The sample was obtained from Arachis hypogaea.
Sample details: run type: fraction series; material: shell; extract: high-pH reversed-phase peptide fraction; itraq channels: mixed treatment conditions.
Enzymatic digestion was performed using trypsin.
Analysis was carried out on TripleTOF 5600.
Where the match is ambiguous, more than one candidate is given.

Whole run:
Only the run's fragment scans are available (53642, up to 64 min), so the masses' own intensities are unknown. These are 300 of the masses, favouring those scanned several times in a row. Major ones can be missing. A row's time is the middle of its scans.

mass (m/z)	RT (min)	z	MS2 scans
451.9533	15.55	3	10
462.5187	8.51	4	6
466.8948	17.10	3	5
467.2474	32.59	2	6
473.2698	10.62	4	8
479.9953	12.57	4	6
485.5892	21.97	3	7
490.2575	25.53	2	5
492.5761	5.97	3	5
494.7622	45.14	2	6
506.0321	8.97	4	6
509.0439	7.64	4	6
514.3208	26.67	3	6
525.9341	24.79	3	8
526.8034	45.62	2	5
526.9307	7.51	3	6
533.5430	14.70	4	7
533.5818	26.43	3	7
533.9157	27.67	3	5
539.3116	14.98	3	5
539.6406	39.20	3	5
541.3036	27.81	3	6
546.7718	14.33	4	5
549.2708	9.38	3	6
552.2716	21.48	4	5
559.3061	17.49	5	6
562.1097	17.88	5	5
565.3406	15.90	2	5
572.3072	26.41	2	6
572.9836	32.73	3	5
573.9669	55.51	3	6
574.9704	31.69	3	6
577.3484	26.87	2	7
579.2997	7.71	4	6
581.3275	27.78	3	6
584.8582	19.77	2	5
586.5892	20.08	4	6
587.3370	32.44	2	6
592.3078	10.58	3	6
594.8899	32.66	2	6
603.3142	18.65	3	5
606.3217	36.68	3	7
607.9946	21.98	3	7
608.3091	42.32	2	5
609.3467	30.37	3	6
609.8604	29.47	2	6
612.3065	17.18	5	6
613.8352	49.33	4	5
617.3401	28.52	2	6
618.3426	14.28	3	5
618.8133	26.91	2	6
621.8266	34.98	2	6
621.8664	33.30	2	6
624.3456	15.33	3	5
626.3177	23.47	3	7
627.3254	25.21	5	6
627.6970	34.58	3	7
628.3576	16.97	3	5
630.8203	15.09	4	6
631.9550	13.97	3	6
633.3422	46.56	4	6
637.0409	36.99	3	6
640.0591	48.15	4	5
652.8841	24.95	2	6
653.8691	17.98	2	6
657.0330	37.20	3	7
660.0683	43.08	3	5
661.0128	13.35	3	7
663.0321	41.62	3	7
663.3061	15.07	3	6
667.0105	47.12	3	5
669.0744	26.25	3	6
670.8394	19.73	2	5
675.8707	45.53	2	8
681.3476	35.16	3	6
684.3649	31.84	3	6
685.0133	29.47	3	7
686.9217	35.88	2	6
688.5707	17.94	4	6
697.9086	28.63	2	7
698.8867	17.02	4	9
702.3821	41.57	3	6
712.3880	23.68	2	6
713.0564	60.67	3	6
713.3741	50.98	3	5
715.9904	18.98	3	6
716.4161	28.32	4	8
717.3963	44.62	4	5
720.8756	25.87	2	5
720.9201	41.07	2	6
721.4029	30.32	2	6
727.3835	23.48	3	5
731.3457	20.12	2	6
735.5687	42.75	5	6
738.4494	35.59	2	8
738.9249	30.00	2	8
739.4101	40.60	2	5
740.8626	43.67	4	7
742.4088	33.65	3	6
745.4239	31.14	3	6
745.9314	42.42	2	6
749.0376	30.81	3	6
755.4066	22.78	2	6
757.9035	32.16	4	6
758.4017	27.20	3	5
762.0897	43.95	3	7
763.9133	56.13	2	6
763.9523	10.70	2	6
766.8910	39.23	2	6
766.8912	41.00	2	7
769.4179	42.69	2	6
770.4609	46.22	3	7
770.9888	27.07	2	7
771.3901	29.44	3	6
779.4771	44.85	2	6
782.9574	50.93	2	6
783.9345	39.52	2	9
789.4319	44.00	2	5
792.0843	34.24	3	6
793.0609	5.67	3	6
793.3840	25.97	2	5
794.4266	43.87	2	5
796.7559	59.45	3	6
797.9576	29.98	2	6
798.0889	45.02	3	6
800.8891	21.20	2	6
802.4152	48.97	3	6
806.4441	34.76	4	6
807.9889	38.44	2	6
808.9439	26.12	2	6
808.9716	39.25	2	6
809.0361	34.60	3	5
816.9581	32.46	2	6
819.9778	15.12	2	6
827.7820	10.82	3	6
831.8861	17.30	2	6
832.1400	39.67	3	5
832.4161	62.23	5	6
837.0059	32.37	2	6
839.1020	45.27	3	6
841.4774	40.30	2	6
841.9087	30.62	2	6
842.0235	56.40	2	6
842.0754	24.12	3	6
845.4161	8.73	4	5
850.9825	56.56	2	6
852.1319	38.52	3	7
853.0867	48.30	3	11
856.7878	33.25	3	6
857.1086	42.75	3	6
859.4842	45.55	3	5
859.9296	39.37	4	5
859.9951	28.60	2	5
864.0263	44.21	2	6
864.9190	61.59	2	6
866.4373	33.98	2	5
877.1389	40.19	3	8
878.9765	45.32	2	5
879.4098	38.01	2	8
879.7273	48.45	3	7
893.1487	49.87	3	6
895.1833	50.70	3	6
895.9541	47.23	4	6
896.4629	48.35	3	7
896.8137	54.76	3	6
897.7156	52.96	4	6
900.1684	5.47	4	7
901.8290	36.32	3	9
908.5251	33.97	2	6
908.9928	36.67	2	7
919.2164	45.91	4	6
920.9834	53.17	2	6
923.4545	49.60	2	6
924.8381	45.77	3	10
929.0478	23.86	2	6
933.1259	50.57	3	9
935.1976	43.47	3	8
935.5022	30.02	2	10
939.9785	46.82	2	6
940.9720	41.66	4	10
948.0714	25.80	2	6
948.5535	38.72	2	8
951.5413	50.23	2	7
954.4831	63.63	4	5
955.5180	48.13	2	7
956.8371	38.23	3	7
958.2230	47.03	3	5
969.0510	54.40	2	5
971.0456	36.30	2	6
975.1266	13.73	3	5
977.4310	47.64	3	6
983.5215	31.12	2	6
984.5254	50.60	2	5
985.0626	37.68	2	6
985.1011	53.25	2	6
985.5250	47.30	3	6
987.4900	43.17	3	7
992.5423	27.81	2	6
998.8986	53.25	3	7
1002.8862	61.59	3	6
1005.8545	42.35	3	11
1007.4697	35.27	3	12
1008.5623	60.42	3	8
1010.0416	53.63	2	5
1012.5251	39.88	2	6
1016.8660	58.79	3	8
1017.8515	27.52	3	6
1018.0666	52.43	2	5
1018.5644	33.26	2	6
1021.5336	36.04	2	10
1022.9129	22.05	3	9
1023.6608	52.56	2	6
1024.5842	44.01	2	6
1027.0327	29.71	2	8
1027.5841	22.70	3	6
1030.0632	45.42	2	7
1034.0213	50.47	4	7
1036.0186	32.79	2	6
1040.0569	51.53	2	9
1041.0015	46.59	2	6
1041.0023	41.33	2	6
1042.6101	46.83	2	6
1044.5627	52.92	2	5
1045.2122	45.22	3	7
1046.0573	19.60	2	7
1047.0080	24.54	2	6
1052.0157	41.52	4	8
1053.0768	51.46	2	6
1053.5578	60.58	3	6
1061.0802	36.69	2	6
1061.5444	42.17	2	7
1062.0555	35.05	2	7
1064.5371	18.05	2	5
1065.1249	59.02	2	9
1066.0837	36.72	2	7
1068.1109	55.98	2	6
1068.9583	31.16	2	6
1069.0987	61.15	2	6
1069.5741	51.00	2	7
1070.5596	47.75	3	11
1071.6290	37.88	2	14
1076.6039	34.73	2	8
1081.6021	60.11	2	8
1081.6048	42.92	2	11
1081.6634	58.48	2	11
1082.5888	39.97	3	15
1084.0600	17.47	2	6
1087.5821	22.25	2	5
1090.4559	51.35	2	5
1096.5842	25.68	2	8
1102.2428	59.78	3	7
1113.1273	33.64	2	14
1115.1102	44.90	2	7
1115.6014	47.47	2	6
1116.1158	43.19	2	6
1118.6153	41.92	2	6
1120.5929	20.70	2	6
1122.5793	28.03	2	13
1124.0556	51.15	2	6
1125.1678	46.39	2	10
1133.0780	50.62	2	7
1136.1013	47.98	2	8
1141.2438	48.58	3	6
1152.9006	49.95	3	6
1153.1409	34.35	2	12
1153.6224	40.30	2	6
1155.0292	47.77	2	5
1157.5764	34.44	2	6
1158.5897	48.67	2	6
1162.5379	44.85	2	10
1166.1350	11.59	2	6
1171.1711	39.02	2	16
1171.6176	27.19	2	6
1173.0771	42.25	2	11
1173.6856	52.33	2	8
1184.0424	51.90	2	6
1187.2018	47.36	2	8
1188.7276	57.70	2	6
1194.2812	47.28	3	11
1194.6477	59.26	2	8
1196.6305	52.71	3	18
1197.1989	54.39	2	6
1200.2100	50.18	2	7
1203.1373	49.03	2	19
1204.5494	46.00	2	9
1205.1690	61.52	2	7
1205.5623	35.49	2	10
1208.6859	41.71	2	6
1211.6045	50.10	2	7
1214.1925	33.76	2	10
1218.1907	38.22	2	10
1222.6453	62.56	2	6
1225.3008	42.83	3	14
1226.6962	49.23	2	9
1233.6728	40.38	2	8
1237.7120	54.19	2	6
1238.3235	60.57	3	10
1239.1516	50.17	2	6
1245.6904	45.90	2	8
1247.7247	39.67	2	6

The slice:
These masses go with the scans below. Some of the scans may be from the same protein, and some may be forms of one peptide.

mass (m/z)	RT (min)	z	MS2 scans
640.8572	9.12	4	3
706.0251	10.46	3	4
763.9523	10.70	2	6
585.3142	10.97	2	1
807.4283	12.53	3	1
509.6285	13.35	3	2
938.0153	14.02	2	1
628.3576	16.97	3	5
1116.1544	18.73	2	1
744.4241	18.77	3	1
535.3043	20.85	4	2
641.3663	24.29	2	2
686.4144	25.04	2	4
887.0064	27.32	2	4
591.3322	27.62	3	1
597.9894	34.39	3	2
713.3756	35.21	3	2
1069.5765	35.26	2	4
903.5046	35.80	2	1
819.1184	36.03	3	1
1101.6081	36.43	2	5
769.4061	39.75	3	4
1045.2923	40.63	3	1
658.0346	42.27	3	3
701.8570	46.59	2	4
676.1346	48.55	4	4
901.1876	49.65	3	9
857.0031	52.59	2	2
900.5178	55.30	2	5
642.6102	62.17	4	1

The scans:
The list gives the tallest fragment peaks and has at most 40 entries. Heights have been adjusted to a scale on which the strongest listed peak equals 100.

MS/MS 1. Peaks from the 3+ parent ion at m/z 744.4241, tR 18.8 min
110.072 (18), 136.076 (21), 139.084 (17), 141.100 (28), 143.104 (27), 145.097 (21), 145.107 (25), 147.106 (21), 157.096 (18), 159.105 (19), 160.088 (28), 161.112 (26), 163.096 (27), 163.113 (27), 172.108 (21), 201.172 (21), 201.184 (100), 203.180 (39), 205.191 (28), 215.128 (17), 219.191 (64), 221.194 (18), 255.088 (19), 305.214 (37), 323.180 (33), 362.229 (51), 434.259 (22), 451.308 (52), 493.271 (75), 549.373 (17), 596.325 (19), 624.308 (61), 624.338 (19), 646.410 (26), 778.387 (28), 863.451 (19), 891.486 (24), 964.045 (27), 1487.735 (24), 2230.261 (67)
Marked peaks: 451.31 -> y1, 549.37 -> y4 2+, 362.23 -> b1, 493.27 -> b2, 624.31 -> b3, 778.39 -> b5, 596.33 -> a3
Best match: [iTRAQ8plex]-GMMPGIQDTLK[iTRAQ8plex]K[iTRAQ8plex] (almost certain)
Source protein: Ferredoxin--NADP reductase, chloroplastic (Ahy_B04g069861, A0A444ZDS3)

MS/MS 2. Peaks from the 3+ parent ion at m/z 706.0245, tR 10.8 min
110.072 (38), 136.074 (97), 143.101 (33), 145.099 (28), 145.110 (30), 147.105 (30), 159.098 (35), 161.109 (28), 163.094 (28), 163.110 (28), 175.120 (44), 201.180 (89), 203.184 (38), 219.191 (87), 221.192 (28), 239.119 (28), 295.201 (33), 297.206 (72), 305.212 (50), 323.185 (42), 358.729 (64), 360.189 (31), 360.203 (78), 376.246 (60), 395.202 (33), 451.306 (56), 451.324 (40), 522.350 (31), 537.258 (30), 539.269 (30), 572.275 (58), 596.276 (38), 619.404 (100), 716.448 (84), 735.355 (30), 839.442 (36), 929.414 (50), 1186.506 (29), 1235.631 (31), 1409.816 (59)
Marked peaks: 451.32 -> y1, 522.35 -> y2, 619.40 -> y3, 716.45 -> y4, 358.73 -> y4 2+, 395.20 -> b4, 929.41 -> b8, 1186.51 -> b11-H2O, 110.07 -> H immonium, 305.21 -> cleaved tag
Best match: GVHTFEEESTSPVPPAK[iTRAQ8plex] (highly likely)
Source protein: Bet v I/Major latex protein domain-containing protein (Ahy_B04g070188, A0A444ZFF7)

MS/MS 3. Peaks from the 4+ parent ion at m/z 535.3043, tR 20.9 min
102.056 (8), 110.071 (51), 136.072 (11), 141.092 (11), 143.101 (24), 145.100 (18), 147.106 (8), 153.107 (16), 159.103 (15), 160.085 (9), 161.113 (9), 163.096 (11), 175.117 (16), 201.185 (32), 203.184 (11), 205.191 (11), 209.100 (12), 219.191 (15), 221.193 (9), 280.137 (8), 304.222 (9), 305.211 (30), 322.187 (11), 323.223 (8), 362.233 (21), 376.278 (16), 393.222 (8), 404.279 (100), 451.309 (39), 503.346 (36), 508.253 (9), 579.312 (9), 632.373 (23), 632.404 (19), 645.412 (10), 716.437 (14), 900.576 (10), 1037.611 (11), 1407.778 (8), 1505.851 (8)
Marked peaks: 1037.61 -> y6, 404.28 -> b1, 632.37 -> b3, 102.06 -> E immonium, 305.21 -> cleaved tag
Best match: [iTRAQ8plex]-VPMDIGIAVTERTK[iTRAQ8plex] (about even) or [iTRAQ8plex]-SIYC[Carbamidomethyl]ITK[iTRAQ8plex]RDAFR (less likely)
More than one sequence is compatible with the scan.
Source protein: Uncharacterized protein (Ahy_B07g086860, A0A444YAN0), if the peptide is right

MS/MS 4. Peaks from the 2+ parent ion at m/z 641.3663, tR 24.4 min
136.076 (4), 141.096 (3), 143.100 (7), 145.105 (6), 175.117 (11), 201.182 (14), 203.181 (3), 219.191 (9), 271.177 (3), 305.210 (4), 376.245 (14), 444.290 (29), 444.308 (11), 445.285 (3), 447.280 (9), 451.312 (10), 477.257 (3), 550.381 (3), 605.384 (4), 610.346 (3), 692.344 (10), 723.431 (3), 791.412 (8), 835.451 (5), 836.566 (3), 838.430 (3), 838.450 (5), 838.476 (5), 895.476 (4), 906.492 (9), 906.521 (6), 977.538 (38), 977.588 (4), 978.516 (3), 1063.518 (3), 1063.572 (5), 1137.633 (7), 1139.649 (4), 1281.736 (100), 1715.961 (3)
Marked peaks: 175.12 -> y1, 444.29 -> y4, 835.45 -> y7, 906.49 -> y8, 376.25 -> b1, 447.28 -> b2, 610.35 -> b3, 723.43 -> b4, 838.45 -> b5, 895.48 -> b6, 271.18 -> y2-NH3, 1281.74 -> prec, 136.08 -> Y immonium, 305.21 -> cleaved tag
Best match: [iTRAQ8plex]-AAYLDGVIR (almost certain)
Source protein: glucan endo-1,3-beta-D-glucosidase (Ahy_B06g080309, A0A444YHM1)

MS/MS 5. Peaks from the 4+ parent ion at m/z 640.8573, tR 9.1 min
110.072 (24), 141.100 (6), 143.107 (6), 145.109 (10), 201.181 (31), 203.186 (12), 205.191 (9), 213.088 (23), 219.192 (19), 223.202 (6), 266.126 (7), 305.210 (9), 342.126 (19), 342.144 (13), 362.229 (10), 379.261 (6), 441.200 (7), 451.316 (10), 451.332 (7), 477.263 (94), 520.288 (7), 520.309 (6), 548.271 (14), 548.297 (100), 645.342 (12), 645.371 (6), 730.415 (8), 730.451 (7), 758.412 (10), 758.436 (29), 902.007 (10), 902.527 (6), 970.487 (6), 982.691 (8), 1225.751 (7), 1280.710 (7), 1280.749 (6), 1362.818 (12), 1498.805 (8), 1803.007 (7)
Marked peaks: 451.32 -> y1, 982.69 -> y3, 1225.75 -> y5, 1362.82 -> y6, 1803.01 -> y10, 902.01 -> y10 2+, 362.23 -> b1, 477.26 -> b2, 548.30 -> b3, 645.34 -> b4, 758.44 -> b5, 520.31 -> a3, 1280.71 -> prec 2+, 342.13 -> internal PDE, 110.07 -> H immonium, 305.21 -> cleaved tag
Best match: [iTRAQ8plex]-GDAPLPDEVHQDVK[iTRAQ8plex]K[iTRAQ8plex] (almost certain)
Source protein: Bet v I/Major latex protein domain-containing protein (Ahy_B04g070188, A0A444ZFF7)

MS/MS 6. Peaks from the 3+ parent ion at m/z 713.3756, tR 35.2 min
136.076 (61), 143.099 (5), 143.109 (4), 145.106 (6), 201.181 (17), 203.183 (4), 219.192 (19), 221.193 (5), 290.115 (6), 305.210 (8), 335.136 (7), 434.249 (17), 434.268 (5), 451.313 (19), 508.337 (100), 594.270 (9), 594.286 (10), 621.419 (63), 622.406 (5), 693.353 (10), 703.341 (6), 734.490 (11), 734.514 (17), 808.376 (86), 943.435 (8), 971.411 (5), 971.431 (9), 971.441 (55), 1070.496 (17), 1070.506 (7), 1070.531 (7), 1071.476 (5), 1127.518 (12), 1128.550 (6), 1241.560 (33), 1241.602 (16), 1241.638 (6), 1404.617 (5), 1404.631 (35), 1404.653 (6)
Marked peaks: 451.31 -> y1, 508.34 -> y2, 621.42 -> y3, 734.51 -> y4, 434.25 -> b1, 594.29 -> b2, 693.35 -> b3, 808.38 -> b4, 971.44 -> b5, 1070.51 -> b6, 1127.52 -> b7, 1241.56 -> b8, 1404.63 -> b9, 335.14 -> internal GNY, 136.08 -> Y immonium, 305.21 -> cleaved tag
Best match: [iTRAQ8plex]-EC[Carbamidomethyl]VDYVGNYLLGK[iTRAQ8plex] (almost certain)
Source protein: Stem 28 kDa glycoprotein (Ahy_B09g095017, A0A444XCQ6)

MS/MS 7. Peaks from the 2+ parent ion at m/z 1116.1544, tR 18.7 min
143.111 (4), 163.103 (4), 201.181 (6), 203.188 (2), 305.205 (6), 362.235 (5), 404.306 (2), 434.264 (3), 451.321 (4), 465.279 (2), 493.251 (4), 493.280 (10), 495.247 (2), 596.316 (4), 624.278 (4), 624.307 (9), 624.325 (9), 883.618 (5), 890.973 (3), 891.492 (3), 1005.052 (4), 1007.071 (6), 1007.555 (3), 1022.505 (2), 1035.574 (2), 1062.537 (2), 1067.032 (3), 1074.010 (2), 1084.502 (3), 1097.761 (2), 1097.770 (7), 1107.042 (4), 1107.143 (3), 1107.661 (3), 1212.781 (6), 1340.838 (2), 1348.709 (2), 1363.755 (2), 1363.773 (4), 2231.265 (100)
The same neutral mass as scan 1, at another charge and at about the same time. Shared peaks include scan 1's b1, b2 and b3.
Marked peaks: 451.32 -> y1, 883.62 -> y2, 1097.76 -> y4, 1212.78 -> y5, 1340.84 -> y6, 362.24 -> b1, 493.28 -> b2, 624.31 -> b3, 1348.71 -> b10, 465.28 -> a2, 596.32 -> a3, 1107.14 -> prec-H2O 2+, 1107.66 -> prec-NH3 2+
Best match: [iTRAQ8plex]-GMMPGIQDTLK[iTRAQ8plex]K[iTRAQ8plex] (almost certain)
Source protein: Ferredoxin--NADP reductase, chloroplastic (Ahy_B04g069861, A0A444ZDS3)

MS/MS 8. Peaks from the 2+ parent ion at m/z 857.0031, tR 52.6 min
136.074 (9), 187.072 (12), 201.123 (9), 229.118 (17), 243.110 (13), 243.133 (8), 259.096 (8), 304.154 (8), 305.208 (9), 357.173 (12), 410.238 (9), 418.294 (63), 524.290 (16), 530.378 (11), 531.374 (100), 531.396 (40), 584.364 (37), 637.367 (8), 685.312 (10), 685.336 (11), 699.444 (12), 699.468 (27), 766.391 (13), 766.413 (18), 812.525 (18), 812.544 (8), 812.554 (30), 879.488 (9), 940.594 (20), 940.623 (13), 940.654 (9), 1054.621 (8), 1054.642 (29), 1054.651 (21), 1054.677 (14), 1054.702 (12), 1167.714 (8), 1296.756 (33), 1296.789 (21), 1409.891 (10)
Marked peaks: 304.15 -> y3, 418.29 -> b1, 531.37 -> b2, 699.47 -> b4, 812.55 -> b5, 940.62 -> b6, 1054.65 -> b7, 1296.79 -> b9, 1409.89 -> b10, 187.07 -> y2-H2O, 201.12 -> internal VE-CO, 229.12 -> internal VE, 243.11 -> internal QN, 243.13 -> internal IE, 357.17 -> internal NIE, 410.24 -> internal PAIQ, 637.37 -> internal PAIQNI
Best match: [iTRAQ8plex]-LIPAIQNIEIVEG (almost certain)
Source protein: Bet v I/Major latex protein domain-containing protein (Ahy_B04g070188, A0A444ZFF7)

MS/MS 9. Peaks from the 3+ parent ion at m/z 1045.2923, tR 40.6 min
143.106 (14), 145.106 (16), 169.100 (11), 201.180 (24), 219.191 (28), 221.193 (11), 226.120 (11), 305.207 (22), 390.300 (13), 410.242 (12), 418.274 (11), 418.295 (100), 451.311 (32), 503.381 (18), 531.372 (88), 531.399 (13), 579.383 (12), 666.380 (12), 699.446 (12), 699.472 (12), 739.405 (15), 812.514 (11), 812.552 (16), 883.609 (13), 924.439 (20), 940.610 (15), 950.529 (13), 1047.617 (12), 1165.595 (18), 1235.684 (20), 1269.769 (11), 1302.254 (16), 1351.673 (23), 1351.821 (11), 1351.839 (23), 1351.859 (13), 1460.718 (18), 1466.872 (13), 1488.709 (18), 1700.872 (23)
Marked peaks: 451.31 -> y1, 883.61 -> y2, 1351.86 -> y8, 1466.87 -> y9, 1302.25 -> y20 2+, 418.30 -> b1, 531.37 -> b2, 699.47 -> b4, 812.55 -> b5, 940.61 -> b6, 1269.77 -> b9, 390.30 -> a1, 503.38 -> a2
Best match: [iTRAQ8plex]-LIPAIQSIEIVEGN[Deamidated]GGPGTVK[iTRAQ8plex]K[iTRAQ8plex] (more likely than not) or [iTRAQ8plex]-LIPAIQSIEIVEGNGGPGTVK[iTRAQ8plex]K[iTRAQ8plex] picked at isotope +1 (less likely)
The 1 Da shift has two readings: isotope or deamidation.
Source protein: a variant or close relative of Bet v I/Major latex protein domain-containing protein (Ahy_B04g070188, A0A444ZFF7)

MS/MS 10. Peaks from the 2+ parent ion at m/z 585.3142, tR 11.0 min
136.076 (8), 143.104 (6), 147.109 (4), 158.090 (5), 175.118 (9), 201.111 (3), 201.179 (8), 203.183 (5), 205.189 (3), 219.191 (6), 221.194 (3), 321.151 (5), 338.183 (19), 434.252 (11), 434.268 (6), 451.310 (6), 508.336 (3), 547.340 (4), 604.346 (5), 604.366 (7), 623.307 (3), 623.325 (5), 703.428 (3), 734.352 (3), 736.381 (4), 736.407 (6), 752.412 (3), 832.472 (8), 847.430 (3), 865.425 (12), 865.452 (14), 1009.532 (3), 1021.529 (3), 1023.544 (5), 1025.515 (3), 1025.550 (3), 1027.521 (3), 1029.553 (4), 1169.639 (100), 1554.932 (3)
Marked peaks: 175.12 -> y1, 338.18 -> y2, 623.31 -> y5, 736.41 -> y6, 434.25 -> b1, 547.34 -> b2, 604.37 -> b3, 703.43 -> b4, 832.47 -> b5, 158.09 -> y1-NH3, 321.15 -> y2-NH3, 1169.64 -> prec, 136.08 -> Y immonium
Best match: [iTRAQ8plex]-ELGVEYR (almost certain)
Source protein: Dihydrolipoyl dehydrogenase (Ahy_B01g055422, A0A445AW73)

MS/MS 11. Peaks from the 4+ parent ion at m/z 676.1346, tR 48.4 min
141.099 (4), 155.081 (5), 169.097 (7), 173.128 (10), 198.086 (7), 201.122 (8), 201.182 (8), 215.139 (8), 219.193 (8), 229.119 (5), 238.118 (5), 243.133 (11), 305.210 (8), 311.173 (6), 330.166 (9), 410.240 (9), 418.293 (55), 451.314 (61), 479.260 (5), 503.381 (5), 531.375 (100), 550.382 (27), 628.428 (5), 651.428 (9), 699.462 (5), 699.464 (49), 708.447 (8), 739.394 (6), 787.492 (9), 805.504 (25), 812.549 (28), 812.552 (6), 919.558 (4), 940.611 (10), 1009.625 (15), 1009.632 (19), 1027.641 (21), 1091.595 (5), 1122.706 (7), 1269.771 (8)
Marked peaks: 451.31 -> y1, 550.38 -> y2, 651.43 -> y3, 708.45 -> y4, 805.50 -> y5, 919.56 -> y7, 1091.60 -> y9, 418.29 -> b1, 531.38 -> b2, 628.43 -> b3, 699.46 -> b4, 812.55 -> b5, 940.61 -> b6, 1027.64 -> b7, 1269.77 -> b9, 787.49 -> y5-H2O, 1009.63 -> b7-H2O, 1122.71 -> b8-H2O, 503.38 -> a2, 155.08 -> internal GP, 169.10 -> internal PA, 173.13 -> internal SI-CO, 201.12 -> internal SI, 215.14 -> internal IE-CO, 229.12 -> internal VE, 243.13 -> internal IE, 330.17 -> internal SIE, 410.24 -> internal PAIQ, 305.21 -> cleaved tag
Best match: [iTRAQ8plex]-LIPAIQSIEIVEGN[Deamidated]GGPGTVK[iTRAQ8plex] (highly likely)
Source protein: a variant or close relative of Bet v I/Major latex protein domain-containing protein (Ahy_B04g070188, A0A444ZFF7)

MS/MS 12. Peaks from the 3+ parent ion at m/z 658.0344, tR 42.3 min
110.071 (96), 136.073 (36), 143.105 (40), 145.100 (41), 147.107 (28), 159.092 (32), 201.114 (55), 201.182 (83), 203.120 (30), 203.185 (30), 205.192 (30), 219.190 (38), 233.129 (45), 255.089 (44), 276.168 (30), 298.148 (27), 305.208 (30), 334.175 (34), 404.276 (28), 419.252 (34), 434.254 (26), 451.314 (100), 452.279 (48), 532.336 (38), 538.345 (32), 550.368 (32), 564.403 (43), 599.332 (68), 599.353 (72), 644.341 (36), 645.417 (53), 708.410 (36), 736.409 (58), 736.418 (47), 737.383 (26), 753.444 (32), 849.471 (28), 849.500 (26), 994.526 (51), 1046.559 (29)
Marked peaks: 451.31 -> y1, 564.40 -> y2, 434.25 -> b1, 994.53 -> b6
Best match: [iTRAQ8plex]-EFIGENLMVAIK[iTRAQ8plex] (highly likely)
Source protein: GS catalytic domain-containing protein (Ahy_A02g005534, A0A445E722)

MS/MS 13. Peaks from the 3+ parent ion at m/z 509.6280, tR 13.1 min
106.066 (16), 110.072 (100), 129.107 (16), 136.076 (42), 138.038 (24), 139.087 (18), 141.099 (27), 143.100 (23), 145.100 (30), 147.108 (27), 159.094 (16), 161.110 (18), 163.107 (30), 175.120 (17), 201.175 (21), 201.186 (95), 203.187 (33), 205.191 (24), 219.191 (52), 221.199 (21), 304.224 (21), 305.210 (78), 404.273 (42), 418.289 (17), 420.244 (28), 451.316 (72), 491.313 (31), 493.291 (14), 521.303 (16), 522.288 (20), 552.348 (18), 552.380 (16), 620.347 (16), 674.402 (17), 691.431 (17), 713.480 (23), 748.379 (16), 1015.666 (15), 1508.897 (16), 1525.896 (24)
Marked peaks: 451.32 -> y1, 491.31 -> b2, 691.43 -> b4, 110.07 -> H immonium, 305.21 -> cleaved tag
Best match: [iTRAQ8plex]-VSVTFHTK[iTRAQ8plex] (highly likely)
Source protein: Bet v I/Major latex protein domain-containing protein (Ahy_B04g070188, A0A444ZFF7)

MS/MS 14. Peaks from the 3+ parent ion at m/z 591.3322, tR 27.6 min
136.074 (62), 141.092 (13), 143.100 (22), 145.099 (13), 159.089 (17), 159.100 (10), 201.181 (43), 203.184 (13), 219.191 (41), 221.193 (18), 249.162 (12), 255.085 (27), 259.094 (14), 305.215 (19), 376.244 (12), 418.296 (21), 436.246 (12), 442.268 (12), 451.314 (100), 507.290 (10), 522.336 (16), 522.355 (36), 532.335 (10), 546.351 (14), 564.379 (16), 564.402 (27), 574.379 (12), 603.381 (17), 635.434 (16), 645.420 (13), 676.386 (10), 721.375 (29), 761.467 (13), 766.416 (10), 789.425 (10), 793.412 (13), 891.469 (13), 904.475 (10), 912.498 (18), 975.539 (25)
Marked peaks: 451.31 -> y1, 522.36 -> y2, 635.43 -> y3, 418.30 -> b1, 546.35 -> b2, 603.38 -> b3, 136.07 -> Y immonium, 159.09 -> W immonium
Best match: [iTRAQ8plex]-LQGWNAYLAK[iTRAQ8plex] (almost certain)
Source protein: Uridine 5'-monophosphate synthase (Ahy_A04g018402, A0A445DDJ7)

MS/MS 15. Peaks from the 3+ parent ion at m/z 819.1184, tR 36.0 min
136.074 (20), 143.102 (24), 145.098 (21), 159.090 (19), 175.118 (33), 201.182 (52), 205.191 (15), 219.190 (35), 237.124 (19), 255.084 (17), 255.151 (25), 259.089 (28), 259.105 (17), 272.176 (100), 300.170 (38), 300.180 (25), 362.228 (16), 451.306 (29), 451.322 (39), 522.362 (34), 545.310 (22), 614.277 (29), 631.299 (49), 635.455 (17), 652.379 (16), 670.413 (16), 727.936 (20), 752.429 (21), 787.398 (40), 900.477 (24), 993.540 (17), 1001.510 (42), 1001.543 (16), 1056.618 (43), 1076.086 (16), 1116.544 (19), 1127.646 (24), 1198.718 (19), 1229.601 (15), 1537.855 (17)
Marked peaks: 175.12 -> y1, 631.30 -> y5, 787.40 -> y7, 900.48 -> y8, 1001.51 -> y9, 1116.54 -> y10, 362.23 -> b1, 1056.62 -> b4, 1127.65 -> b5, 670.41 -> b7 2+, 727.94 -> b8 2+, 614.28 -> y5-NH3, 1537.86 -> b9-H2O
Best match: [iTRAQ8plex]-GK[iTRAQ8plex]FDAVLDTIGVPETER (almost certain)
Source protein: Enoyl reductase (ER) domain-containing protein (Ahy_B08g092495, A0A444Y3Z9)

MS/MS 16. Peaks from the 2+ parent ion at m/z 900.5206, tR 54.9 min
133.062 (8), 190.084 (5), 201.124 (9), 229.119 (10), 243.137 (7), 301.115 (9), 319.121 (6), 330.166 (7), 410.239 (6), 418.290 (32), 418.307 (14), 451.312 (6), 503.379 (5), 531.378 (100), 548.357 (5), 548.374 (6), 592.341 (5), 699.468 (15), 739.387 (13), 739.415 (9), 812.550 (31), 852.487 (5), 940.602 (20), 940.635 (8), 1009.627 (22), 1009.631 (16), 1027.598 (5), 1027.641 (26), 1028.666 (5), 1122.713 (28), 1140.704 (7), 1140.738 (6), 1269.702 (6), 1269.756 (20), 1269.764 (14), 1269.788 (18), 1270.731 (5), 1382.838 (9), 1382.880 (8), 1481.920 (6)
Compared with scan 11, the neutral mass is about 901.48 Da lighter. Shared peaks include scan 11's b1, b2, b4, b5, b6, b7 and b9.
Marked peaks: 133.06 -> y1, 190.08 -> y2, 319.12 -> y3, 418.29 -> b1, 531.38 -> b2, 699.47 -> b4, 812.55 -> b5, 940.60 -> b6, 1027.64 -> b7, 1140.74 -> b8, 1269.76 -> b9, 1382.84 -> b10, 1481.92 -> b11, 301.12 -> y3-H2O, 1009.63 -> b7-H2O, 1122.71 -> b8-H2O, 503.38 -> a2, 201.12 -> internal SI, 229.12 -> internal VE, 330.17 -> internal SIE, 410.24 -> internal PAIQ
Best match: [iTRAQ8plex]-LIPAIQSIEIVEGN (almost certain)
Source protein: a variant or close relative of Bet v I/Major latex protein domain-containing protein (Ahy_B04g070188, A0A444ZFF7)

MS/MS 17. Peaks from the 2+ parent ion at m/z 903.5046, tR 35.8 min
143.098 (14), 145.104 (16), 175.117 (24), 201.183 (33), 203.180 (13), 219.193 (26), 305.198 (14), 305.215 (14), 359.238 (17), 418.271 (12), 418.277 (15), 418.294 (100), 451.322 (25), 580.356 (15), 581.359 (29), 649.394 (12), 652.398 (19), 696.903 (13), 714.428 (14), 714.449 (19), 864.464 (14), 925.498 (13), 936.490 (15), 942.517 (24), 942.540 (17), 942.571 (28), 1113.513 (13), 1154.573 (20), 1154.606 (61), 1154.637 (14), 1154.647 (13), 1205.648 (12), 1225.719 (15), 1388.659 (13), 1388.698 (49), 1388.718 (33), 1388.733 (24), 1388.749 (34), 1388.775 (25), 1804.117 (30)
Marked peaks: 175.12 -> y1, 359.24 -> y3, 942.54 -> y8, 1154.61 -> y10, 1388.72 -> y12, 418.29 -> b1, 581.36 -> b2, 652.40 -> b3, 864.46 -> b5, 1205.65 -> b8, 925.50 -> y8-NH3
Best match: [iTRAQ8plex]-IYAPDQNVLEALR (almost certain)
Source protein: a variant or close relative of glucan endo-1,3-beta-D-glucosidase (Ahy_B06g080309, A0A444YHM1)

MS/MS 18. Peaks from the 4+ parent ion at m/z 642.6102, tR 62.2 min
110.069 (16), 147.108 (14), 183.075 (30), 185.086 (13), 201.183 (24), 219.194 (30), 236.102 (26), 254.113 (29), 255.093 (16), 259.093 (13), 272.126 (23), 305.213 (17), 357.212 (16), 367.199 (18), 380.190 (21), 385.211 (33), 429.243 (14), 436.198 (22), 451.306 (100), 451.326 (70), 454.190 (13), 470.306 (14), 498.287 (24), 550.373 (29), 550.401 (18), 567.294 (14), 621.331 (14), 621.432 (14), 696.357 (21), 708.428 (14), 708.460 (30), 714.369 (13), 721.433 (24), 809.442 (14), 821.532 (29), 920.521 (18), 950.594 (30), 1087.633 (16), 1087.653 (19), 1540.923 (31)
Marked peaks: 451.33 -> y1, 621.43 -> y3, 708.46 -> y4, 821.53 -> y5, 950.59 -> y6, 1087.63 -> y7, 721.43 -> y10 2+, 1540.92 -> y11, 809.44 -> b15 2+, 183.08 -> b2-H2O, 454.19 -> b5-H2O, 380.19 -> internal LHE, 498.29 -> internal PSSLI, 110.07 -> H immonium, 305.21 -> cleaved tag
Best match: [Acetyl]-SAPSSLIESLVLQLHEISAVK[iTRAQ8plex] (highly likely)
Source protein: Uridine 5'-monophosphate synthase (Ahy_A04g018402, A0A445DDJ7)

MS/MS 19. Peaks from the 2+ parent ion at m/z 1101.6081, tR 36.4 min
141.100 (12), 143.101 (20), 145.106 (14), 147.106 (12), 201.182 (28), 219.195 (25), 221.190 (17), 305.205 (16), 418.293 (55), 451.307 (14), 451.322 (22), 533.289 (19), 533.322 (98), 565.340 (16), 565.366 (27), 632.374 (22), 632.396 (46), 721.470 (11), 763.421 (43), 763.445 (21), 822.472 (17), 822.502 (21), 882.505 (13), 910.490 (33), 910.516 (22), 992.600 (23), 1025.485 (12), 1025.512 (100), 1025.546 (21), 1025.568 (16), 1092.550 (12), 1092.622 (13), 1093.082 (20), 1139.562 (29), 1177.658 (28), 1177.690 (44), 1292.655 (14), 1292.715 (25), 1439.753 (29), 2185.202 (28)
Marked peaks: 451.32 -> y1, 565.37 -> y2, 822.50 -> y5, 992.60 -> y7, 1177.69 -> y9, 418.29 -> b1, 533.32 -> b2, 632.40 -> b3, 763.42 -> b4, 910.49 -> b5, 882.51 -> a5, 1092.62 -> prec-NH3 2+
Best match: [iTRAQ8plex]-LDVMFNNAGITGVNK[iTRAQ8plex] picked at isotope +1 (highly likely)
Source protein: Secoisolariciresinol dehydrogenase (Ahy_A08g040601, A0A445BZQ3)

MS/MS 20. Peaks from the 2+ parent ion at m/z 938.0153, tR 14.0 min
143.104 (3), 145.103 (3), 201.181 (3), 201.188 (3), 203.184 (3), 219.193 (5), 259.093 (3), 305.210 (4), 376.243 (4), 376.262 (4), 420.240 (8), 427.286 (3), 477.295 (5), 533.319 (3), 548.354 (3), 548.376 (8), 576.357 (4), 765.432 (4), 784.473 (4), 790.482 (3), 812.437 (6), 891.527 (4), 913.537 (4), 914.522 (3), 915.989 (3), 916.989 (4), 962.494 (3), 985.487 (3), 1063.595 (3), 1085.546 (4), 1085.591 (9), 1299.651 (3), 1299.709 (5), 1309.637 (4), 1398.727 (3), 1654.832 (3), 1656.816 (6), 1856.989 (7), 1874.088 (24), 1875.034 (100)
Marked peaks: 548.38 -> y2, 913.54 -> y5, 1085.59 -> y7, 1299.65 -> y9, 1398.73 -> y10, 376.24 -> b1, 477.30 -> b2, 576.36 -> b3, 962.49 -> b7, 1309.64 -> b10-H2O, 305.21 -> cleaved tag
Best match: [iTRAQ8plex]-ATVVDGDELTPK[iTRAQ8plex] with a sodium ion in place of a proton (+21.982 Da) (unlocalised) (highly likely)
Source protein: a variant or close relative of Bet v I/Major latex protein domain-containing protein (Ahy_B04g070188, A0A444ZFF7)

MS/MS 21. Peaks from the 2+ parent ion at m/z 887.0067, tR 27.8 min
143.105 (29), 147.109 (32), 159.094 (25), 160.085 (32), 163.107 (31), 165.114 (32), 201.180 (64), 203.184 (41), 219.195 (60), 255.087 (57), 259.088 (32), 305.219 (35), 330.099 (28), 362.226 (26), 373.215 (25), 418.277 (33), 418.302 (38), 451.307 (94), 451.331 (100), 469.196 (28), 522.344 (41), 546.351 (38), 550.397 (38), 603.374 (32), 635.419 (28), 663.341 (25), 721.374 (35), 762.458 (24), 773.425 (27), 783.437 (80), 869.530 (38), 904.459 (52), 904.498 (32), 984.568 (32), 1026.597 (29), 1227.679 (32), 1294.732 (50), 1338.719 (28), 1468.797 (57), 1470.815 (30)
Against scan 14, the neutral mass is about 1.02 Da heavier. Shared peaks include scan 14's b1, b2 and b3.
Marked peaks: 869.53 -> y5, 984.57 -> y6, 1227.68 -> y8, 418.30 -> b1, 546.35 -> b2, 603.37 -> b3, 904.50 -> b5, 1338.72 -> y9-NH3, 159.09 -> W immonium
Best match: [iTRAQ8plex]-LQGWN[Deamidated]AYLAK[iTRAQ8plex] (almost certain)
Source protein: Uridine 5'-monophosphate synthase (Ahy_A04g018402, A0A445DDJ7)

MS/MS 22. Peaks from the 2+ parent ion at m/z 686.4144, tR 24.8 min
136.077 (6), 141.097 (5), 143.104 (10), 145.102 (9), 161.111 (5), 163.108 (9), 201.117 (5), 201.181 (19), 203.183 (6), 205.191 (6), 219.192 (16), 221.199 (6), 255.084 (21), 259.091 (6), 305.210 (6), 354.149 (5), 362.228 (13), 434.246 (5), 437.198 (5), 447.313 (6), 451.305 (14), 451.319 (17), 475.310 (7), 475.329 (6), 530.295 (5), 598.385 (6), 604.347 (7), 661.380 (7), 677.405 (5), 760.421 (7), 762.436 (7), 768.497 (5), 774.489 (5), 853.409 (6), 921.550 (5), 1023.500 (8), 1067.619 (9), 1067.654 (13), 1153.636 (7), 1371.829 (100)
Marked peaks: 451.32 -> y1, 598.39 -> y2, 768.50 -> y4, 362.23 -> b1, 475.31 -> b2, 661.38 -> b4, 921.55 -> b6, 305.21 -> cleaved tag
Best match: [iTRAQ8plex]-GIEGLFK[iTRAQ8plex] (highly likely)
Source protein: Dihydrolipoyl dehydrogenase (Ahy_B01g055422, A0A445AW73)

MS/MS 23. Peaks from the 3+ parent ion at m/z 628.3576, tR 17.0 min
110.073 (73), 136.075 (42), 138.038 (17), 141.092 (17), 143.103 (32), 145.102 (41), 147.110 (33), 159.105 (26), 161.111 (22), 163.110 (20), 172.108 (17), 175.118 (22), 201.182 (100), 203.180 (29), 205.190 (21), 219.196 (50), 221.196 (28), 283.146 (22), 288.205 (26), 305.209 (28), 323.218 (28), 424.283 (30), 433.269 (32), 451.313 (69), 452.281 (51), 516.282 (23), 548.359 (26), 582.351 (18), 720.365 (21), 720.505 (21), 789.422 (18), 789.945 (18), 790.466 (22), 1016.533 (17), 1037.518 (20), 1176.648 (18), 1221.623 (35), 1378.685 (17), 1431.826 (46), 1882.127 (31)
Marked peaks: 451.31 -> y1, 720.51 -> y3, 1431.83 -> y10, 452.28 -> b1, 424.28 -> a1
Best match: [iTRAQ8plex]-FPGQLNSDLRK[iTRAQ8plex] (highly likely)
Source protein: Tubulin beta chain (Ahy_B02g060954, A0A445AJN6)

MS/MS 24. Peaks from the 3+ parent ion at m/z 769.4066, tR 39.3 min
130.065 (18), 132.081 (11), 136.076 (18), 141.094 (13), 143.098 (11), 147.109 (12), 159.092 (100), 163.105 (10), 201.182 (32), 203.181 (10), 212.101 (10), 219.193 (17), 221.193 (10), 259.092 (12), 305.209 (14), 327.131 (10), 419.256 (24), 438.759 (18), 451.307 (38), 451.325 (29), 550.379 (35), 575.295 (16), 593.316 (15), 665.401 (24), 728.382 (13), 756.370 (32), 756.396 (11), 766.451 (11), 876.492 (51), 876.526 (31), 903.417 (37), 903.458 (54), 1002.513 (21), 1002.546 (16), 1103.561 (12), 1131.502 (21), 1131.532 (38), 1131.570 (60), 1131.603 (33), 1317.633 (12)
Marked peaks: 451.33 -> y1, 550.38 -> y2, 665.40 -> y3, 876.53 -> y5, 438.76 -> y5 2+, 419.26 -> b1, 593.32 -> b3, 756.40 -> b4, 903.46 -> b5, 1002.51 -> b6, 1131.57 -> b7, 1317.63 -> b8, 1103.56 -> a7, 212.10 -> internal PN, 327.13 -> internal PNN[Deamidated], 136.08 -> Y immonium, 159.09 -> W immonium
Best match: [iTRAQ8plex]-NSSYFVEWIPNN[Deamidated]VK[iTRAQ8plex] (about even) or [iTRAQ8plex]-NSSYFVEWIPN[Deamidated]NVK[iTRAQ8plex] (about even)
The site of the modification is ambiguous.
Source protein: Tubulin beta chain (Ahy_B02g060954, A0A445AJN6)

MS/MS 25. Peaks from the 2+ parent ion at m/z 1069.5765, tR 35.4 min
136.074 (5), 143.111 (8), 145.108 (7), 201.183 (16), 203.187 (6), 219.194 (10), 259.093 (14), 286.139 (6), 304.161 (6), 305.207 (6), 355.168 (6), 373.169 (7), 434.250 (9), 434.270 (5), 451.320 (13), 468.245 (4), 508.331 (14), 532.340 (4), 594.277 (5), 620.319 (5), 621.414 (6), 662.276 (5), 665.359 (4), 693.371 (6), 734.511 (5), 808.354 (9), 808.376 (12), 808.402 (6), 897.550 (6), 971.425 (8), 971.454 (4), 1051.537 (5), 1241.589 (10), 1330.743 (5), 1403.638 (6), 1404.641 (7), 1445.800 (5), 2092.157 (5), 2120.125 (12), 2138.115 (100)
The same neutral mass as scan 6, at another charge and at about the same time. The peaks in common include that scan's b2, b4, b5, b9, y1, y2, y3 and y4.
Marked peaks: 451.32 -> y1, 508.33 -> y2, 621.41 -> y3, 734.51 -> y4, 1330.74 -> y9, 1445.80 -> y10, 434.25 -> b1, 594.28 -> b2, 808.38 -> b4, 971.45 -> b5, 1241.59 -> b8, 1404.64 -> b9, 665.36 -> a3, 136.07 -> Y immonium
Best match: [iTRAQ8plex]-EC[Carbamidomethyl]VDYVGNYLLGK[iTRAQ8plex] (almost certain)
Source protein: Stem 28 kDa glycoprotein (Ahy_B09g095017, A0A444XCQ6)

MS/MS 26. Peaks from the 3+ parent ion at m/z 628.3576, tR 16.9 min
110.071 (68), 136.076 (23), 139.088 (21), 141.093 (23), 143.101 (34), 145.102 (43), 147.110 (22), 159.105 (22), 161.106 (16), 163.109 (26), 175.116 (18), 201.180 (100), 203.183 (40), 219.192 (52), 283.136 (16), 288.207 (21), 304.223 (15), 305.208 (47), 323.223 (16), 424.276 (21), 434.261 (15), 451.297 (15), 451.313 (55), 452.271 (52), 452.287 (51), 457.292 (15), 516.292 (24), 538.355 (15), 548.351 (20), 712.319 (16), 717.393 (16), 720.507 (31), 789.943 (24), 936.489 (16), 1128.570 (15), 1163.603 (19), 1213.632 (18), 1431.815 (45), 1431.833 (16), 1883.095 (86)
The same precursor as scan 23 and at about the same time. The peaks in common include scan 23's b1, y1, y3 and y10.
Marked peaks: 451.31 -> y1, 720.51 -> y3, 1431.82 -> y10, 452.29 -> b1, 1163.60 -> b8, 717.39 -> b4-NH3, 1883.10 -> prec
Best match: [iTRAQ8plex]-FPGQLNSDLRK[iTRAQ8plex] (highly likely)
Source protein: Tubulin beta chain (Ahy_B02g060954, A0A445AJN6)

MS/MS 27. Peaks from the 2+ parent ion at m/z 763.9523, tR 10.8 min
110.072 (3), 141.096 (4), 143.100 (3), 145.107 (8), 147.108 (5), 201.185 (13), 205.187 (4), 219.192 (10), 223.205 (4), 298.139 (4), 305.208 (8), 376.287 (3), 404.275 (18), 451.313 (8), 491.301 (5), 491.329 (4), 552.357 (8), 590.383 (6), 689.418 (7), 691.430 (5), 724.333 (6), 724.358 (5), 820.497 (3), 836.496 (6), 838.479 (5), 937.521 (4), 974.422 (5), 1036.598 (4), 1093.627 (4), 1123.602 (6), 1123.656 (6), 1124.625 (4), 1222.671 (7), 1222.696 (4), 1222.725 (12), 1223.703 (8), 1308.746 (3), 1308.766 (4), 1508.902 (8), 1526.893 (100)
Same neutral mass as scan 13, at another charge, but 2 min earlier. Shared peaks include scan 13's b2, b4 and y1.
Marked peaks: 451.31 -> y1, 552.36 -> y2, 689.42 -> y3, 836.50 -> y4, 937.52 -> y5, 1036.60 -> y6, 1123.66 -> y7, 404.28 -> b1, 491.30 -> b2, 590.38 -> b3, 691.43 -> b4, 838.48 -> b5, 820.50 -> b5-H2O, 376.29 -> a1, 1526.89 -> prec, 110.07 -> H immonium, 305.21 -> cleaved tag
Best match: [iTRAQ8plex]-VSVTFHTK[iTRAQ8plex] (almost certain)
Source protein: Bet v I/Major latex protein domain-containing protein (Ahy_B04g070188, A0A444ZFF7)

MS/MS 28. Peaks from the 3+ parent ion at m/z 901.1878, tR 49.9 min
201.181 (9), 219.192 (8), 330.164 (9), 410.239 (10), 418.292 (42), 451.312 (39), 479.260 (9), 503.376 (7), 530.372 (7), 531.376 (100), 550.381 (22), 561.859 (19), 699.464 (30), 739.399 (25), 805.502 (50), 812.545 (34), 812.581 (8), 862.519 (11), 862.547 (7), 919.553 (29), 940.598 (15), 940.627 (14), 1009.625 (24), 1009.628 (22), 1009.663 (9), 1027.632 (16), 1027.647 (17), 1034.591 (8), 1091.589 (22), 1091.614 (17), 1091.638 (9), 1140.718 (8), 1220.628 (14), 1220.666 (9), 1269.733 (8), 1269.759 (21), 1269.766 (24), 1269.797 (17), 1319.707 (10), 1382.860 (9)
Same neutral mass as scan 11, in a different charge state. The peaks in common include that scan's b6, b7, b9, y1, y2, y5, y7 and y9.
Marked peaks: 451.31 -> y1, 550.38 -> y2, 805.50 -> y5, 862.52 -> y6, 919.55 -> y7, 1091.59 -> y9, 1220.63 -> y10, 1319.71 -> y11, 418.29 -> b1, 531.38 -> b2, 699.46 -> b4, 812.55 -> b5, 940.60 -> b6, 1027.65 -> b7, 1140.72 -> b8, 1269.77 -> b9, 1382.86 -> b10, 1009.63 -> b7-H2O, 503.38 -> a2, 330.16 -> internal SIE
Best match: [iTRAQ8plex]-LIPAIQSIEIVEGN[Deamidated]GGPGTVK[iTRAQ8plex] (highly likely)
Source protein: a variant or close relative of Bet v I/Major latex protein domain-containing protein (Ahy_B04g070188, A0A444ZFF7)

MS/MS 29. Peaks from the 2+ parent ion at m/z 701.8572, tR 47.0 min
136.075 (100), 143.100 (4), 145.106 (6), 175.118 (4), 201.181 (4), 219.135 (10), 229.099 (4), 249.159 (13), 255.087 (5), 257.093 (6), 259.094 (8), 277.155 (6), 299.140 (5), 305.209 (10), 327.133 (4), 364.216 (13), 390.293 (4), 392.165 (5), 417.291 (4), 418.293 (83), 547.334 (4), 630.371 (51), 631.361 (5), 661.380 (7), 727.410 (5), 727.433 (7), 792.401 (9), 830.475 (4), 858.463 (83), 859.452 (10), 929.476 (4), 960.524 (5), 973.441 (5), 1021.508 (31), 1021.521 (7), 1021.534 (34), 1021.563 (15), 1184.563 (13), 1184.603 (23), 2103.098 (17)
Marked peaks: 219.14 -> y2, 418.29 -> b1, 630.37 -> b3, 727.43 -> b4, 858.46 -> b5, 1021.53 -> b6, 1184.60 -> b7, 830.48 -> a5, 229.10 -> internal PM, 249.16 -> internal YI-CO, 277.16 -> internal YI, 299.14 -> internal YY-CO, 327.13 -> internal YY, 392.17 -> internal PMY, 136.08 -> Y immonium
Best match: [iTRAQ8plex]-LPDPMYYIS (almost certain)
Source protein: Stem 28 kDa glycoprotein (Ahy_B09g095017, A0A444XCQ6)

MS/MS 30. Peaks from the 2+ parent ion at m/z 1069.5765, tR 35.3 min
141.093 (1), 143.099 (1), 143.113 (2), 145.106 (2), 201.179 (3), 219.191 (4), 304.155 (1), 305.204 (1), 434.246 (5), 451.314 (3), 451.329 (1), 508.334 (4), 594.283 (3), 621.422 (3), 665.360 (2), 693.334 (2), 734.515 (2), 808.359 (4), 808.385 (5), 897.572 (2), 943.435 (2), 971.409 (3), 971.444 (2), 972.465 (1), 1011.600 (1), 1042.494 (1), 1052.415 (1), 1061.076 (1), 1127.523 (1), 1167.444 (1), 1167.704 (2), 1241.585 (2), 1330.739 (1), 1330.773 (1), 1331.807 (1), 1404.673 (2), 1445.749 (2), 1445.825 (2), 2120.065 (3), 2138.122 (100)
Same precursor as scan 25 and at about the same time. Shared peaks include scan 25's b2, b4, b5, b8, y1, y2, y3 and y4.
Marked peaks: 451.31 -> y1, 508.33 -> y2, 621.42 -> y3, 734.52 -> y4, 897.57 -> y5, 1011.60 -> y6, 1167.70 -> y8, 1330.77 -> y9, 594.28 -> b2, 808.39 -> b4, 971.44 -> b5, 1127.52 -> b7, 1241.59 -> b8, 665.36 -> a3, 1061.08 -> prec-NH3 2+
Best match: [iTRAQ8plex]-EC[Carbamidomethyl]VDYVGNYLLGK[iTRAQ8plex] (almost certain)
Source protein: Stem 28 kDa glycoprotein (Ahy_B09g095017, A0A444XCQ6)

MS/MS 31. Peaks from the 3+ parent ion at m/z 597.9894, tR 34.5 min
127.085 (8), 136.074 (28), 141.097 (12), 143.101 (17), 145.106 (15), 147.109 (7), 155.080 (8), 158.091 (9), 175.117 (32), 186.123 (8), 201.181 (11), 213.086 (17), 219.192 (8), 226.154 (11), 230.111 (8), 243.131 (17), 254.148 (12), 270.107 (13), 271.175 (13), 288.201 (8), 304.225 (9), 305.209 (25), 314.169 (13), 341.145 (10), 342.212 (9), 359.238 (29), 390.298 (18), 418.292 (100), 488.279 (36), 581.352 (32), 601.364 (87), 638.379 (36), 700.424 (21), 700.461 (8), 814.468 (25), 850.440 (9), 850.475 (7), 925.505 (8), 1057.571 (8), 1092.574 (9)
Marked peaks: 175.12 -> y1, 288.20 -> y2, 359.24 -> y3, 488.28 -> y4, 601.36 -> y5, 700.42 -> y6, 814.47 -> y7, 1057.57 -> y9, 418.29 -> b1, 581.35 -> b2, 638.38 -> b3, 850.48 -> b5, 1092.57 -> b7, 158.09 -> y1-NH3, 271.18 -> y2-NH3, 342.21 -> y3-NH3, 925.51 -> y8-NH3, 390.30 -> a1, 127.09 -> internal GP-CO, 155.08 -> internal GP, 213.09 -> internal PD, 243.13 -> internal LE, 270.11 -> internal GPD, 314.17 -> internal LEA, 341.15 -> internal PDQ, 136.07 -> Y immonium, 305.21 -> cleaved tag
Best match: [iTRAQ8plex]-IYGPDQNVLEALR (almost certain)
Source protein: glucan endo-1,3-beta-D-glucosidase (Ahy_B06g080309, A0A444YHM1)

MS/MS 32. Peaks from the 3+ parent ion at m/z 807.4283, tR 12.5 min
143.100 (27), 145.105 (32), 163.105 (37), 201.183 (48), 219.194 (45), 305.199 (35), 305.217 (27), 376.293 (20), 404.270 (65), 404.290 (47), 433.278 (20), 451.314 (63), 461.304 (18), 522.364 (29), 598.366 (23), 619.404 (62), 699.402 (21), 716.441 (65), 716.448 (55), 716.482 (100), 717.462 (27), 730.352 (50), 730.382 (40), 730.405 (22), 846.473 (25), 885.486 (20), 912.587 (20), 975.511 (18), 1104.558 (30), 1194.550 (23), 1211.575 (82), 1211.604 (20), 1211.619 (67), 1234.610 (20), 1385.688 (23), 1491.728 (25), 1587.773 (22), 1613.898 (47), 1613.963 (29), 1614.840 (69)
Against scan 2, this peptide measures about 304.21 Da heavier. Recurring here: that scan's y1, y3 and y4. Shifted by that mass: scan 2's b4 to 699.40.
Marked peaks: 451.31 -> y1, 522.36 -> y2, 619.40 -> y3, 716.45 -> y4, 912.59 -> y6, 461.30 -> b2, 598.37 -> b3, 699.40 -> b4, 846.47 -> b5, 975.51 -> b6, 1104.56 -> b7, 1587.77 -> b12-H2O
Best match: [iTRAQ8plex]-GVHTFEEESTSPVPPAK[iTRAQ8plex] (almost certain)
Source protein: Bet v I/Major latex protein domain-containing protein (Ahy_B04g070188, A0A444ZFF7)

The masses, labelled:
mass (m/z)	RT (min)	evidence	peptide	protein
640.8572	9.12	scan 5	[iTRAQ8plex]-GDAPLPDEVHQDVK[iTRAQ8plex]K[iTRAQ8plex]	Bet v I/Major latex protein domain-containing protein (A0A444ZFF7)
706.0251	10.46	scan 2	GVHTFEEESTSPVPPAK[iTRAQ8plex]	Bet v I/Major latex protein domain-containing protein (A0A444ZFF7)
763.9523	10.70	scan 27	[iTRAQ8plex]-VSVTFHTK[iTRAQ8plex]	Bet v I/Major latex protein domain-containing protein (A0A444ZFF7)
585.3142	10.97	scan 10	[iTRAQ8plex]-ELGVEYR	Dihydrolipoyl dehydrogenase (A0A445AW73)
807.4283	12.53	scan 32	[iTRAQ8plex]-GVHTFEEESTSPVPPAK[iTRAQ8plex]	Bet v I/Major latex protein domain-containing protein (A0A444ZFF7)
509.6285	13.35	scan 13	[iTRAQ8plex]-VSVTFHTK[iTRAQ8plex]	Bet v I/Major latex protein domain-containing protein (A0A444ZFF7)
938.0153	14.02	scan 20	[iTRAQ8plex]-ATVVDGDELTPK[iTRAQ8plex] with a sodium ion in place of a proton (+21.982 Da) (unlocalised)	a variant or close relative of Bet v I/Major latex protein domain-containing protein (A0A444ZFF7)
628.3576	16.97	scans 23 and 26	[iTRAQ8plex]-FPGQLNSDLRK[iTRAQ8plex]	Tubulin beta chain (A0A445AJN6)
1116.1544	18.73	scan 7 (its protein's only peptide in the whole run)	[iTRAQ8plex]-GMMPGIQDTLK[iTRAQ8plex]K[iTRAQ8plex]	Ferredoxin--NADP reductase, chloroplastic (A0A444ZDS3) (rests on one peptide)
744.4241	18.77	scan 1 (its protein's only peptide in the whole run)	[iTRAQ8plex]-GMMPGIQDTLK[iTRAQ8plex]K[iTRAQ8plex]	Ferredoxin--NADP reductase, chloroplastic (A0A444ZDS3) (rests on one peptide)
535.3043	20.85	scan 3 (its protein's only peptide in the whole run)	[iTRAQ8plex]-VPMDIGIAVTERTK[iTRAQ8plex] (uncertain)	Uncharacterized protein (A0A444YAN0), if the peptide is right (rests on one peptide)
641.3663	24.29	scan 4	[iTRAQ8plex]-AAYLDGVIR	glucan endo-1,3-beta-D-glucosidase (A0A444YHM1)
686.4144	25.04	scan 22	[iTRAQ8plex]-GIEGLFK[iTRAQ8plex]	Dihydrolipoyl dehydrogenase (A0A445AW73)
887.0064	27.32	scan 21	[iTRAQ8plex]-LQGWN[Deamidated]AYLAK[iTRAQ8plex]	Uridine 5'-monophosphate synthase (A0A445DDJ7)
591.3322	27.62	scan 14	[iTRAQ8plex]-LQGWNAYLAK[iTRAQ8plex]	Uridine 5'-monophosphate synthase (A0A445DDJ7)
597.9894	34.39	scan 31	[iTRAQ8plex]-IYGPDQNVLEALR	glucan endo-1,3-beta-D-glucosidase (A0A444YHM1)
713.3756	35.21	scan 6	[iTRAQ8plex]-EC[Carbamidomethyl]VDYVGNYLLGK[iTRAQ8plex]	Stem 28 kDa glycoprotein (A0A444XCQ6)
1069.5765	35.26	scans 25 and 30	[iTRAQ8plex]-EC[Carbamidomethyl]VDYVGNYLLGK[iTRAQ8plex]	Stem 28 kDa glycoprotein (A0A444XCQ6)
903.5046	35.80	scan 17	[iTRAQ8plex]-IYAPDQNVLEALR	a variant or close relative of glucan endo-1,3-beta-D-glucosidase (A0A444YHM1)
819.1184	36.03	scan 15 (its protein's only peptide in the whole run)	[iTRAQ8plex]-GK[iTRAQ8plex]FDAVLDTIGVPETER	Enoyl reductase (ER) domain-containing protein (A0A444Y3Z9) (rests on one peptide)
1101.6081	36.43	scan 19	[iTRAQ8plex]-LDVMFNNAGITGVNK[iTRAQ8plex] picked at isotope +1	Secoisolariciresinol dehydrogenase (A0A445BZQ3)
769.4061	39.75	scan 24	[iTRAQ8plex]-NSSYFVEWIPNN[Deamidated]VK[iTRAQ8plex] (site uncertain)	Tubulin beta chain (A0A445AJN6)
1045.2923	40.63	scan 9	[iTRAQ8plex]-LIPAIQSIEIVEGN[Deamidated]GGPGTVK[iTRAQ8plex]K[iTRAQ8plex] (uncertain)	a variant or close relative of Bet v I/Major latex protein domain-containing protein (A0A444ZFF7)
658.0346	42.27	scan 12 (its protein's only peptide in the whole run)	[iTRAQ8plex]-EFIGENLMVAIK[iTRAQ8plex]	GS catalytic domain-containing protein (A0A445E722) (rests on one peptide)
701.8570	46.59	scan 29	[iTRAQ8plex]-LPDPMYYIS	Stem 28 kDa glycoprotein (A0A444XCQ6)
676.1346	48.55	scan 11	[iTRAQ8plex]-LIPAIQSIEIVEGN[Deamidated]GGPGTVK[iTRAQ8plex]	a variant or close relative of Bet v I/Major latex protein domain-containing protein (A0A444ZFF7)
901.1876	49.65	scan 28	[iTRAQ8plex]-LIPAIQSIEIVEGN[Deamidated]GGPGTVK[iTRAQ8plex]	a variant or close relative of Bet v I/Major latex protein domain-containing protein (A0A444ZFF7)
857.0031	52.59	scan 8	[iTRAQ8plex]-LIPAIQNIEIVEG	Bet v I/Major latex protein domain-containing protein (A0A444ZFF7)
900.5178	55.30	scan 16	[iTRAQ8plex]-LIPAIQSIEIVEGN	a variant or close relative of Bet v I/Major latex protein domain-containing protein (A0A444ZFF7)
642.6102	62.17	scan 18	[Acetyl]-SAPSSLIESLVLQLHEISAVK[iTRAQ8plex]	Uridine 5'-monophosphate synthase (A0A445DDJ7)

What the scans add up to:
- Scans 2, 5, 8, 9, 11, 13, 16, 20, 27, 28 and 32: 8 peptides of Bet v I/Major latex protein domain-containing protein (Ahy_B04g070188, A0A444ZFF7) or of its close relatives.
- Scans 4, 17 and 31: 3 peptides of glucan endo-1,3-beta-D-glucosidase (Ahy_B06g080309, A0A444YHM1) or of its close relatives.
- Scans 6, 25, 29 and 30: 2 peptides of Stem 28 kDa glycoprotein (Ahy_B09g095017, A0A444XCQ6). These scans cover residues 76-88 and 260-268 of its 268 residues.
- Scans 10 and 22: 2 peptides of Dihydrolipoyl dehydrogenase (Ahy_B01g055422, A0A445AW73). These scans cover residues 140-146 and 412-418 of its 509 residues.
- Scans 14, 18 and 21: 2 peptides of Uridine 5'-monophosphate synthase (Ahy_A04g018402, A0A445DDJ7). These scans cover residues 2-22 and 468-477 of its 479 residues.
- Scans 23, 24 and 26: 2 peptides of Tubulin beta chain (Ahy_B02g060954, A0A445AJN6). These scans cover residues 242-252 and 337-350 of its 447 residues.